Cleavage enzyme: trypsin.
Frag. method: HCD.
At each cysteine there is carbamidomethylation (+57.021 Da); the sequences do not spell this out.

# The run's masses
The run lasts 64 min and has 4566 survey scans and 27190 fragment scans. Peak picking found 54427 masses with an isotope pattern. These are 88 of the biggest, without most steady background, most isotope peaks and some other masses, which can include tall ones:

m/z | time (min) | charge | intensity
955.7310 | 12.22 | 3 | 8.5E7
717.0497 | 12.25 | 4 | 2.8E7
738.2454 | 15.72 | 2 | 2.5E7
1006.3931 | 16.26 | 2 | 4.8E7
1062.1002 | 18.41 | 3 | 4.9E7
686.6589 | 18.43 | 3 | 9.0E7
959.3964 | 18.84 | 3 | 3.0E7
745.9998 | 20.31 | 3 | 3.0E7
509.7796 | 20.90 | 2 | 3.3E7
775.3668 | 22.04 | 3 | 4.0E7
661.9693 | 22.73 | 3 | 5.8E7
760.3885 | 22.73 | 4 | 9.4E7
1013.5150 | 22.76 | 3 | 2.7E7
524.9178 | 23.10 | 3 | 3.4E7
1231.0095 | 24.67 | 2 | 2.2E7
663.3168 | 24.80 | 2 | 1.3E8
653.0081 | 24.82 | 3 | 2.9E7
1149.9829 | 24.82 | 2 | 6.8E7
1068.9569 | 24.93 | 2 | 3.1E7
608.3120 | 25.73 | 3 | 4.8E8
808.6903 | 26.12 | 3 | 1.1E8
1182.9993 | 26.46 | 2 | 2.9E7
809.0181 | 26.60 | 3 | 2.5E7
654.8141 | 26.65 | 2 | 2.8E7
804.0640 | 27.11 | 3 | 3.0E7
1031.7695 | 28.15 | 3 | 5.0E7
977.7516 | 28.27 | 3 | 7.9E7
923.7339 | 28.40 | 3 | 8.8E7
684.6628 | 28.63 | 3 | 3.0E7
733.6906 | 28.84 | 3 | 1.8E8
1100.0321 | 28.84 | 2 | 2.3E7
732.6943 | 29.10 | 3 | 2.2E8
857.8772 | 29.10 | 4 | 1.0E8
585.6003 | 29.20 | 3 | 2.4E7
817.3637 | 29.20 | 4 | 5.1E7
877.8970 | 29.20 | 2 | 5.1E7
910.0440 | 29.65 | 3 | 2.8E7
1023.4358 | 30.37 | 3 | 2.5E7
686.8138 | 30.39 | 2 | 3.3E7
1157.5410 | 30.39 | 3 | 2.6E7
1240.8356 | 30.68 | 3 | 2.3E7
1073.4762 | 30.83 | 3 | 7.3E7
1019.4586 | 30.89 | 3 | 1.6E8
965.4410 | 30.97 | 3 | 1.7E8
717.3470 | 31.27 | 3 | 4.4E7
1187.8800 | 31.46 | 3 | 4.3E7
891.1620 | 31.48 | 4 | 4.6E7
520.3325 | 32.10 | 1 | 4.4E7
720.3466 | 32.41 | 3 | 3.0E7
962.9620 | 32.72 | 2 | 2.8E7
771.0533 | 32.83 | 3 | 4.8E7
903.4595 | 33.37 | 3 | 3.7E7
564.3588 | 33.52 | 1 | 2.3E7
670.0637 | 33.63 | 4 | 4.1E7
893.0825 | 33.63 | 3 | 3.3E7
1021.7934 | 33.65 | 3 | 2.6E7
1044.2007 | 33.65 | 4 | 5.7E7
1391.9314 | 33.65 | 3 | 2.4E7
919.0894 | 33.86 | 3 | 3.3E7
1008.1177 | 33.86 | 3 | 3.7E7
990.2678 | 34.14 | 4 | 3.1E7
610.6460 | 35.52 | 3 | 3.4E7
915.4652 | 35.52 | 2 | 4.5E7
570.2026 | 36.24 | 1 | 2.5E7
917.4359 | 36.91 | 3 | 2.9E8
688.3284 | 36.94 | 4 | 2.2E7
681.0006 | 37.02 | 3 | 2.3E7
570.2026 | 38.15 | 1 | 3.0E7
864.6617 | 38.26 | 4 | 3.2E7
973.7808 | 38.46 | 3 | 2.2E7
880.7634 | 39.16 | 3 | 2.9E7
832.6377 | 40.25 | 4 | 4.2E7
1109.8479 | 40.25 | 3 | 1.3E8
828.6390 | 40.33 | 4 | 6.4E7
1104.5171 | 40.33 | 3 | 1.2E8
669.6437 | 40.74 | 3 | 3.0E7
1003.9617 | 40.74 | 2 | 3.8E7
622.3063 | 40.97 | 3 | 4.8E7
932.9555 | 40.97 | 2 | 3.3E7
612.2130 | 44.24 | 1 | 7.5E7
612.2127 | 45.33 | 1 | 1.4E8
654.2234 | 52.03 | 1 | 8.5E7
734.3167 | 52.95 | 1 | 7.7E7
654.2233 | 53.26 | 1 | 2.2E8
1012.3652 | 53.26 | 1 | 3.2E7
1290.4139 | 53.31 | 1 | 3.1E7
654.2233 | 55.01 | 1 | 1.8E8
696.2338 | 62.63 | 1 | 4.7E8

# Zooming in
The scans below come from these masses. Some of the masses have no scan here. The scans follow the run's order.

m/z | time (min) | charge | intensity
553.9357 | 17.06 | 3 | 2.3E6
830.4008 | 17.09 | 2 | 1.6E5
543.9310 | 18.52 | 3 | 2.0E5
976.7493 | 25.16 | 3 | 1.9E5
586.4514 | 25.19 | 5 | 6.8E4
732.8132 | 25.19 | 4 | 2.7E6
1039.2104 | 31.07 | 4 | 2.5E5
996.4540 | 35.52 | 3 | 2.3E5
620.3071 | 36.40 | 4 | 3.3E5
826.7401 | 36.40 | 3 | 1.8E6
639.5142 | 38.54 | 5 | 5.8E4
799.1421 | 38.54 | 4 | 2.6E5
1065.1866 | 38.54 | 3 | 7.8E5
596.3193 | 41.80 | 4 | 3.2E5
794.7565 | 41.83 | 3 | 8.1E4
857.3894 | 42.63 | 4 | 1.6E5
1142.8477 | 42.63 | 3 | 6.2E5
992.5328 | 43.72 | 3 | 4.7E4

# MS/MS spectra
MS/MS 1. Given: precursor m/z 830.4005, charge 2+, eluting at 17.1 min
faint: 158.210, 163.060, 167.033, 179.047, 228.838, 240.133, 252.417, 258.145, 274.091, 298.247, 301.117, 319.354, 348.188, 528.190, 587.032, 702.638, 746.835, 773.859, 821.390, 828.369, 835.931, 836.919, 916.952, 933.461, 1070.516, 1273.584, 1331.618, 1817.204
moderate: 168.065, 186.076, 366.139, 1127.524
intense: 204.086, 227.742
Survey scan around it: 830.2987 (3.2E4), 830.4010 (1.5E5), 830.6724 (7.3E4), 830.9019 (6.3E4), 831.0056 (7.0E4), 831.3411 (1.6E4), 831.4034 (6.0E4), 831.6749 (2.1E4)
Fragment annotation: 348.188 is y3 +SNK; 933.461 is y8; 1070.516 is y9 +H; 1331.618 is y12 +SSS; 773.859 is y15^2 +GSA; 258.145 is b3 +LGS; 240.133 is b3-H2O; 821.390 is precursor-H2O^2
Peptide: LGSASSSHTNIQESNK
P(correct): 90%
Next best: none found

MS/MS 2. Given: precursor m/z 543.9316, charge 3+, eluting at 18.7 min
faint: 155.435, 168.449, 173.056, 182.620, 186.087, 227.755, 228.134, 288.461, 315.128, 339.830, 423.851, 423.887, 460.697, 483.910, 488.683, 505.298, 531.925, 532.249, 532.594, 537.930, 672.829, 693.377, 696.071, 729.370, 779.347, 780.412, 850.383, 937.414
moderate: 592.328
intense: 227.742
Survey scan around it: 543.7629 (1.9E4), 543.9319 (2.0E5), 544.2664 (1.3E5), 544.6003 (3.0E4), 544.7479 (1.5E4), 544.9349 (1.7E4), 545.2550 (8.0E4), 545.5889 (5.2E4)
Fragment annotation: 505.298 is y5; 592.328 is y6 +S; 693.377 is y7 +T; 780.412 is y8 +S; 672.829 is y14^2; 729.370 is y15^2 +L; 173.056 is b2 +GD; 779.347 is b8; 850.383 is b9 +A; 937.414 is b10 +S; 460.697 is b10-NH3^2; 537.930 is precursor-H2O^3; 186.087 is int GGA
Peptide: GDLNHQGGASTSGTSLK
P(correct): 90%
Next best: none found

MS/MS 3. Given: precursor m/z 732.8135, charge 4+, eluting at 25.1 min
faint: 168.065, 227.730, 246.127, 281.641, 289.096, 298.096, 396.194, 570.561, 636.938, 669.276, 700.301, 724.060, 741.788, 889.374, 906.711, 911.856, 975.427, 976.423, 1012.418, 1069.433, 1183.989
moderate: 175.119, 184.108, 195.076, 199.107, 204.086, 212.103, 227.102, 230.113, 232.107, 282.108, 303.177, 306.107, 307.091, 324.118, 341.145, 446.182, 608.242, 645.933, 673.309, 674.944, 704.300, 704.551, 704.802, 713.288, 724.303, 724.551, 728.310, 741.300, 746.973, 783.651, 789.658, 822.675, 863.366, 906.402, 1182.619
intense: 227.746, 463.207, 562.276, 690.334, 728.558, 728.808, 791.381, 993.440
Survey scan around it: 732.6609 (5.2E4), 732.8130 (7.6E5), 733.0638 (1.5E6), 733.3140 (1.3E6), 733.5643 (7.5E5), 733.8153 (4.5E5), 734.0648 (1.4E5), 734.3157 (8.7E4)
Fragment annotation: 175.119 is y1 +R; 303.177 is y3 +GA; 463.207 is y4 +C; 232.107 is y4^2; 562.276 is y5 +V; 281.641 is y5^2; 690.334 is y6 +Q; 791.381 is y7 +T; 396.194 is y7^2; 906.402 is y8 +D; 993.440 is y9 +S; 863.366 is y23^3; 704.300 is y25^4 +PE; 212.103 is b2 +NP; 341.145 is b3 +E; 911.856 is b16^2; 608.242 is b16^3; 645.933 is b17^3 +I; 674.944 is b18^3 +S; 1069.433 is b19^2 +D; 713.288 is b19^3; 746.973 is b20^3 +T; 1183.989 is b21^2 +Q; 789.658 is b21^3; 822.675 is b22^3 +V; 446.182 is y4-NH3; 673.309 is y6-NH3; 889.374 is y8-NH3; 975.427 is y9-H2O; 976.423 is y9-NH3; 195.076 is b2-NH3; 324.118 is b3-NH3; 184.108 is a2; 728.310 is precursor-H2O^4; 728.558 is precursor-NH3^4; 199.107 is int PE-CO; 227.102 is int PE; 230.113 is int TQ; 289.096 is int CGA; 298.096 is int HC; 704.551 is y25^4 isotope; 704.802 is y25^4 2nd isotope; 728.808 is precursor-NH3^4 isotope
Peptide: NPESGSIEVEHCHGECISDTQVCGAR
P(correct): 90%
Next best: none found

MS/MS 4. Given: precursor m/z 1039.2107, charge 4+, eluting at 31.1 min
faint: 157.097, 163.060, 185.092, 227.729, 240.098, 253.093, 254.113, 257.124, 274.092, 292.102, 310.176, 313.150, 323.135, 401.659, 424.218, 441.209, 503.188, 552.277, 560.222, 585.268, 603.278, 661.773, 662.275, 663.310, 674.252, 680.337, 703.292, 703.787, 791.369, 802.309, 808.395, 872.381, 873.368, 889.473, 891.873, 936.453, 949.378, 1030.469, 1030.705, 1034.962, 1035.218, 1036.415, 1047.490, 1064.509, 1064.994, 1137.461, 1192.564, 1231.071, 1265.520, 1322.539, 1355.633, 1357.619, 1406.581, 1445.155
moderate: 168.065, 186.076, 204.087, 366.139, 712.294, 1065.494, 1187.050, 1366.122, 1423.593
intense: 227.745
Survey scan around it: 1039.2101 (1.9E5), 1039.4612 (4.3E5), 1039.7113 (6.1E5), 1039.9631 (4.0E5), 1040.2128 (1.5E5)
Fragment annotation: 310.176 is y2 +YK; 424.218 is y3 +N; 552.277 is y4 +Q; 680.337 is y5 +Q; 808.395 is y6 +Q; 936.453 is y7 +Q; 1064.509 is y8 +Q; 1192.564 is y9 +Q; 1355.633 is y10 +Y; 1064.994 is y17^2; 1187.050 is y19^2 +PF; 1366.122 is y23^2; 1445.155 is y25^2 +GT; 253.093 is b2 +HD; 503.188 is b4 +SY; 674.252 is b6 +GN; 802.309 is b7 +Q; 401.659 is b7^2; 949.378 is b8 +F; 1036.415 is b9 +S; 1137.461 is b10 +T; 1265.520 is b11 +Q; 1322.539 is b12 +G; 661.773 is b12^2; 1423.593 is b13 +T; 712.294 is b13^2; 663.310 is y5-NH3; 791.369 is y6-NH3; 1047.490 is y8-NH3; 1357.619 is y23-NH3^2; 560.222 is b10-H2O^2; 703.292 is b13-H2O^2; 703.787 is b13-NH3^2; 1034.962 is precursor-NH3^4; 157.097 is int PS-CO; 185.092 is int PS; 257.124 is int QQ; 313.150 is int PSQ; 441.209 is int PSQQ; 603.278 is int PSSSPF; 662.275 is b12^2 isotope; 1035.218 is precursor-NH3^4 isotope
Peptide: HDSYGNQFSTQGTPSSSPFPSQQTTMYQQQQQQNYK
P(correct): 99%
Next best: none found

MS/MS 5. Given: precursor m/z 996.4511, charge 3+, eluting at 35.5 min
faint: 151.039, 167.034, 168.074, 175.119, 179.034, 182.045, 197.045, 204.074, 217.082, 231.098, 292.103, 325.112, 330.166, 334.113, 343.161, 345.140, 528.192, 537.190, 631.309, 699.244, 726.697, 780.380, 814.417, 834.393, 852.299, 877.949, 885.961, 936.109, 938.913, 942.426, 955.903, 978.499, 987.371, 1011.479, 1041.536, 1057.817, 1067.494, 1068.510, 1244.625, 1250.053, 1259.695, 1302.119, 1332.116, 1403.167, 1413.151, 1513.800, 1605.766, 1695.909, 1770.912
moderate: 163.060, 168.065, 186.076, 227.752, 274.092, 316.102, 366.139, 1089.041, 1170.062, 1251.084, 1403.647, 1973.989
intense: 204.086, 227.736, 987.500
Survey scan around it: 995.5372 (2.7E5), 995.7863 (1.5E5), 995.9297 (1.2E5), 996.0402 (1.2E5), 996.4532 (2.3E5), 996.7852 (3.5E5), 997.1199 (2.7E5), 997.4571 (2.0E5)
Fragment annotation: 175.119 is y1 +R; 814.417 is y7; 1041.536 is y9 +LN; 217.082 is b2 +SE; 330.166 is b3 +L; 631.309 is b6 +MGL; 168.065 is ox HexNAc-2H2O; 186.076 is ox HexNAc-H2O; 204.086 is ox HexNAc; 366.139 is ox HexHexNAc; 528.192 is ox Hex2HexNAc; 780.380 is Y3^3; 834.393 is Y4^3; 885.961 is Y0^2; 987.500 is Y1^2; 1089.041 is Y2^2; 1170.062 is Y3^2; 1251.084 is Y4^2; 1332.116 is Y5^2; 1770.912 is Y0; 1973.989 is Y1
Peptide: SELMGLVLNSTSNHLR with an N-glycan of about 1216 Da, composition not settled
P(correct): 90%
Next best: none found

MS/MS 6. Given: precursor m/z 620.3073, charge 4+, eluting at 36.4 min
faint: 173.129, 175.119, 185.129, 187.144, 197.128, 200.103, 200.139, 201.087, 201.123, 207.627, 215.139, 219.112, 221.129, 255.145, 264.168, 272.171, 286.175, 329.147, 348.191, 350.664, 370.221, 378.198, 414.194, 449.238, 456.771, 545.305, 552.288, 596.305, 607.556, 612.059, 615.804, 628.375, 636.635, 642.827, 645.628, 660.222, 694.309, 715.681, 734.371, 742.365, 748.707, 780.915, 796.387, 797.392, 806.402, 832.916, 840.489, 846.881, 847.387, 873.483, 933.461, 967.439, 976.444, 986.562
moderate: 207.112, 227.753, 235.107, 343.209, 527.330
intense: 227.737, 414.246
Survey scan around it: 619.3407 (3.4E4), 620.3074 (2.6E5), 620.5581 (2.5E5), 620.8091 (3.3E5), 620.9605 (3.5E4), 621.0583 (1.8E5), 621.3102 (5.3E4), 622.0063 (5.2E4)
Fragment annotation: 175.119 is y1 +R; 272.171 is y2 +P; 343.209 is y3 +A; 414.246 is y4 +A; 207.627 is y4^2; 527.330 is y5 +I; 264.168 is y5^2; 628.375 is y6 +T; 873.483 is y9 +SSA; 986.562 is y10 +L; 742.365 is y14^2; 806.402 is y15^2 +Q; 748.707 is y21^3; 235.107 is b2 +YA; 348.191 is b3 +L; 449.238 is b4 +T; 596.305 is b5 +F; 796.387 is b7 +AE; 846.881 is b15^2; 976.444 is b18^2 +SAT; 255.145 is y2-NH3; 797.392 is y15-H2O^2; 832.916 is y16-H2O^2; 967.439 is b18-H2O^2; 207.112 is a2; 615.804 is precursor-H2O^4; 173.129 is int LS-CO; 185.129 is int AL; 187.144 is int LT-CO; 197.128 is int LT-H2O; 200.103 is int AQ; 201.087 is int AE; 201.123 is int LS; 215.139 is int LT; 219.112 is int FA; 286.175 is int ALT; 329.147 is int EAQ; 847.387 is b15^2 isotope
Peptide: YALTFAEAQEACHLSSATIAAPR
P(correct): 99%
Next best: none found

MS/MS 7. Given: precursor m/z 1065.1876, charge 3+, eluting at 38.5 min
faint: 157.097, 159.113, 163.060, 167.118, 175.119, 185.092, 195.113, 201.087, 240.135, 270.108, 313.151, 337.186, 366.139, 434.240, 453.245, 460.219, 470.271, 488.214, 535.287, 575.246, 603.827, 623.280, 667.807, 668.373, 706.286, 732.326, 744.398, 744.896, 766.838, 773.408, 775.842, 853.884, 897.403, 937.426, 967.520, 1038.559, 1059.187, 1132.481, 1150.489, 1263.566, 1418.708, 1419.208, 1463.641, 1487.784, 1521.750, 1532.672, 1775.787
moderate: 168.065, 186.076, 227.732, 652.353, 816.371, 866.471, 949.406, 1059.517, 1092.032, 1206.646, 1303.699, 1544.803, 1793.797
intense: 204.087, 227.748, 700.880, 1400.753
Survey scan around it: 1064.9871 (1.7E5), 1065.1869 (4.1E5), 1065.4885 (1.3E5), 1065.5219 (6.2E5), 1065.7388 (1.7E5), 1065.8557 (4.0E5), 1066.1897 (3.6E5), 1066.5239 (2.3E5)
Fragment annotation: 175.119 is y1 +R; 470.271 is y4 +PPT; 668.373 is y6 +PT; 866.471 is y8 +PT; 967.520 is y9 +T; 1038.559 is y10 +A; 1206.646 is y12 +PA; 603.827 is y12^2; 1303.699 is y13 +P; 652.353 is y13^2; 1400.753 is y14 +P; 700.880 is y14^2; 1487.784 is y15 +S; 744.398 is y15^2; 1544.803 is y16 +G; 185.092 is b2 +SP; 313.151 is b4 +GA; 460.219 is b5 +F; 575.246 is b6 +D; 706.286 is b7 +M; 949.406 is b10 +SGV; 1150.489 is b13 +GGS; 1263.566 is b14 +L; 1463.641 is b16 +AE; 1793.797 is b20; 453.245 is y4-NH3; 1132.481 is b13-H2O; 1532.672 is b17-H2O; 1775.787 is b20-H2O; 157.097 is a2; 1059.187 is precursor-H2O^3; 1059.517 is precursor-NH3^3; 167.118 is int PP-CO; 195.113 is int PP; 201.087 is int AE; 240.135 is int PAA; 337.186 is int PPAA; 434.240 is int PPPAA; 488.214 is int PGAFD; 535.287 is int PPPAAT; 744.896 is y15^2 isotope
Peptide: SPGAFDMSGVGGSLAESVGSPPPAATPTPTPPTR
P(correct): 95%
Next best: none found

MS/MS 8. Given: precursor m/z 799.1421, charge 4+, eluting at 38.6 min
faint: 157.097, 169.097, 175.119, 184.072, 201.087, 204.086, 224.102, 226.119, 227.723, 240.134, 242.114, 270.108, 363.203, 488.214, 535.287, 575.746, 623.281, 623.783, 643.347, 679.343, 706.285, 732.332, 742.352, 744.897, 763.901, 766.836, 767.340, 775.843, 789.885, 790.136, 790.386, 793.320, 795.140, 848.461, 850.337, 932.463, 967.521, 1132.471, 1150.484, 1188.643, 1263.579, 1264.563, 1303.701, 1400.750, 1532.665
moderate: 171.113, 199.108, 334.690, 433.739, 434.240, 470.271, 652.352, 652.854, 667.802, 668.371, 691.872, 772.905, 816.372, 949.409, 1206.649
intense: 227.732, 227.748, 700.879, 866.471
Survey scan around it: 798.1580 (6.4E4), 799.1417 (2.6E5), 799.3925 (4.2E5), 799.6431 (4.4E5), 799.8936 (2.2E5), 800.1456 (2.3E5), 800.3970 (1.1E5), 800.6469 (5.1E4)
Same neutral mass as scan 7, at another charge and at about the same time. Shared peaks include scan 7's y6, y8, y9, y12, y13, y13^2, y14 and y14^2.
Fragment annotation: 175.119 is y1 +R; 470.271 is y4 +PPT; 668.371 is y6 +PT; 334.690 is y6^2; 866.471 is y8 +PT; 433.739 is y8^2; 967.521 is y9 +T; 1206.649 is y12 +PAA; 1303.701 is y13 +P; 652.352 is y13^2; 1400.750 is y14 +P; 700.879 is y14^2; 772.905 is y16^2 +GS; 242.114 is b3 +SPG; 706.285 is b7; 793.320 is b8 +S; 850.337 is b9 +G; 949.409 is b10 +V; 1150.484 is b13 +GGS; 1263.579 is b14 +L; 848.461 is y8-H2O; 1188.643 is y12-H2O; 643.347 is y13-H2O^2; 691.872 is y14-H2O^2; 763.901 is y16-H2O^2; 224.102 is b3-H2O; 1132.471 is b13-H2O; 1532.665 is b17-H2O; 157.097 is a2; 169.097 is int PA; 171.113 is int TP-CO; 199.108 is int TP; 201.087 is int AE; 226.119 is int PGA; 240.134 is int PAA; 363.203 is int PPPA; 434.240 is int PPPAA; 488.214 is int PGAFD; 535.287 is int PPPAAT; 652.854 is y13^2 isotope
Peptide: SPGAFDMSGVGGSLAESVGSPPPAATPTPTPPTR
P(correct): 90%
Next best: none found

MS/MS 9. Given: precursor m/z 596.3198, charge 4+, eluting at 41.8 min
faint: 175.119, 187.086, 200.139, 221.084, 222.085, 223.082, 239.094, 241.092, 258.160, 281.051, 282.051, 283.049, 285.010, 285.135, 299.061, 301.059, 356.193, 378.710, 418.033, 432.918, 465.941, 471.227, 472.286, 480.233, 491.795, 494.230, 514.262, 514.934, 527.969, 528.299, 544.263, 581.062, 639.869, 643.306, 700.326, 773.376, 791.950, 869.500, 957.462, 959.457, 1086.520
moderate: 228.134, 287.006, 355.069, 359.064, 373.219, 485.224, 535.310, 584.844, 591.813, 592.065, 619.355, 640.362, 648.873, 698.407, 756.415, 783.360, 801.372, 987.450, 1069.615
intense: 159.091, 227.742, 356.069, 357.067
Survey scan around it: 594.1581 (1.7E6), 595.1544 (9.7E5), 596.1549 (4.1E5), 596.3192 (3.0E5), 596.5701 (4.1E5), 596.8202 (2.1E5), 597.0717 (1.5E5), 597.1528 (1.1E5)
Fragment annotation: 175.119 is y1 +R; 373.219 is y3 +PT; 472.286 is y4 +V; 619.355 is y5 +F; 756.415 is y6 +H; 378.710 is y6^2; 869.500 is y7 +L; 491.795 is y8^2 +L; 1069.615 is y9 +S; 535.310 is y9^2; 584.844 is y10^2 +V; 648.873 is y11^2 +Q; 432.918 is y11^3; 698.407 is y12^2 +V; 465.941 is y12^3; 527.969 is y13^3 +W; 514.262 is b4; 643.306 is b5 +E; 700.326 is b6 +G; 801.372 is b7 +T; 987.450 is b8 +W; 494.230 is b8^2; 1086.520 is b9 +V; 356.193 is y3-NH3; 228.134 is y4-NH3^2; 639.869 is y11-H2O^2; 640.362 is y11-NH3^2; 783.360 is b7-H2O; 485.224 is b8-H2O^2; 773.376 is a7; 959.457 is a8; 591.813 is precursor-H2O^4; 592.065 is precursor-NH3^4; 285.135 is int HF; 159.091 is imm(W)
Peptide: LREDEGTWVQVSLLHFVPTR
P(correct): 99%
Next best: none found

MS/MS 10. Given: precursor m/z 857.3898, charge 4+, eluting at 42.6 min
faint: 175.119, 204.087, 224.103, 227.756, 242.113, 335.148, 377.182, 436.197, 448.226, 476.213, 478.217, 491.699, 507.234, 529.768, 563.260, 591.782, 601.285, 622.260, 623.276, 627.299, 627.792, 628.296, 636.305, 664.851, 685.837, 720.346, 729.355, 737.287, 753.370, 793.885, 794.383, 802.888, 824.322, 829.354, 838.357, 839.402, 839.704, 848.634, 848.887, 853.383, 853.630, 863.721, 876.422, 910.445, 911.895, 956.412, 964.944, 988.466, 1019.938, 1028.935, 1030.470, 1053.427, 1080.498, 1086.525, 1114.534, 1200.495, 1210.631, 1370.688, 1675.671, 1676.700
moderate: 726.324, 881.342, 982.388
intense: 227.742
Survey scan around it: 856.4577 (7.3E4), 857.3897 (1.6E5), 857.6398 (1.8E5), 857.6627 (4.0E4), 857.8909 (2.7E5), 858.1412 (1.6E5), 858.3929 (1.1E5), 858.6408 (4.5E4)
Fragment annotation: 175.119 is y1 +R; 335.148 is y2 +C; 436.197 is y3 +T; 507.234 is y4 +A; 622.260 is y5 +D; 737.287 is y6 +D; 824.322 is y7 +S; 881.342 is y8 +G; 982.388 is y9 +T; 491.699 is y9^2; 1053.427 is y10 +A; 1200.495 is y11 +F; 838.357 is y16^2; 911.895 is y17^2 +F; 1028.935 is y19^2 +SF; 1086.525 is b10; 636.305 is b12^2 +NA; 685.837 is b13^2 +V; 729.355 is b14^2 +S; 802.888 is b15^2 +F; 876.422 is b16^2 +F; 829.354 is y16-H2O^2; 1019.938 is y19-H2O^2; 753.370 is b7-H2O; 956.412 is b9-NH3; 478.217 is b9-H2O^2; 591.782 is b11-H2O^2; 627.299 is b12-H2O^2; 627.792 is b12-NH3^2; 720.346 is b14-H2O^2; 793.885 is b15-H2O^2; 794.383 is b15-NH3^2; 224.103 is int PSG-H2O; 242.113 is int PSG; 377.182 is int FATG; 476.213 is int PSGYA; 628.296 is b12-NH3^2 isotope
Peptide: QSFTGHISDINAVSFFPSGYAFATGSDDATCR
P(correct): 99%
Next best: none found

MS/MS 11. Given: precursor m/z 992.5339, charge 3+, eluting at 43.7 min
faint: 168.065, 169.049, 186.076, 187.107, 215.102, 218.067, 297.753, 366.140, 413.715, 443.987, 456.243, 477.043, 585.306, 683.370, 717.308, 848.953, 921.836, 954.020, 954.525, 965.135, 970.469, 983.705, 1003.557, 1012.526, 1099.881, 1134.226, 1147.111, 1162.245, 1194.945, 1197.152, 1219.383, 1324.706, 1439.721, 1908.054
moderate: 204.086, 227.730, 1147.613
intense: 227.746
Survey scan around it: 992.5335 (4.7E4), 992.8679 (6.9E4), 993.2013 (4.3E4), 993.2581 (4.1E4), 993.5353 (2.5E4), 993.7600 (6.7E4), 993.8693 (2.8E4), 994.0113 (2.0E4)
Fragment annotation: 848.953 is y16^2; 954.020 is y18^2 +PL; 1003.557 is y19^2 +V; 1147.111 is y22^2 +SEA; 1324.706 is y26^2; 215.102 is b2 +DV; 456.243 is b5 +LGA; 683.370 is b7 +QV; 187.107 is a2; 954.525 is y18^2 isotope; 1147.613 is y22^2 isotope
Peptide: DVLGAQVSEAVPLPEHGVSVVFVNLGNTK
P(correct): 90%
Next best: none found

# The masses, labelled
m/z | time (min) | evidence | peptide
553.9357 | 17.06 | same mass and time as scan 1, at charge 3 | LGSASSSHTNIQESNK
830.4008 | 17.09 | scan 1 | LGSASSSHTNIQESNK
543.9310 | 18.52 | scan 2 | GDLNHQGGASTSGTSLK
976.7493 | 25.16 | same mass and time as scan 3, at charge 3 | NPESGSIEVEHCHGECISDTQVCGAR
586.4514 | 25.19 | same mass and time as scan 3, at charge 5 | NPESGSIEVEHCHGECISDTQVCGAR
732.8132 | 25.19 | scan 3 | NPESGSIEVEHCHGECISDTQVCGAR
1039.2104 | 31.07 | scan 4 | HDSYGNQFSTQGTPSSSPFPSQQTTMYQQQQQQNYK
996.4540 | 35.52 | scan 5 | SELMGLVLNSTSNHLR carrying about 1216 Da of N-glycan of unsettled composition
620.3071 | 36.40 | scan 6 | YALTFAEAQEACHLSSATIAAPR
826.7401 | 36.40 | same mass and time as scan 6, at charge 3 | YALTFAEAQEACHLSSATIAAPR
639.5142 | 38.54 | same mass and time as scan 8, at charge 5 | SPGAFDMSGVGGSLAESVGSPPPAATPTPTPPTR
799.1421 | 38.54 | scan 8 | SPGAFDMSGVGGSLAESVGSPPPAATPTPTPPTR
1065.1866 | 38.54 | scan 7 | SPGAFDMSGVGGSLAESVGSPPPAATPTPTPPTR
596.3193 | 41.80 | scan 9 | LREDEGTWVQVSLLHFVPTR
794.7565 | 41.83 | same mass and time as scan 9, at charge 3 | LREDEGTWVQVSLLHFVPTR
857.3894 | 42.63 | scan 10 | QSFTGHISDINAVSFFPSGYAFATGSDDATCR
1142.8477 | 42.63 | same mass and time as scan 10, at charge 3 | QSFTGHISDINAVSFFPSGYAFATGSDDATCR
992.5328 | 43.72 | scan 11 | DVLGAQVSEAVPLPEHGVSVVFVNLGNTK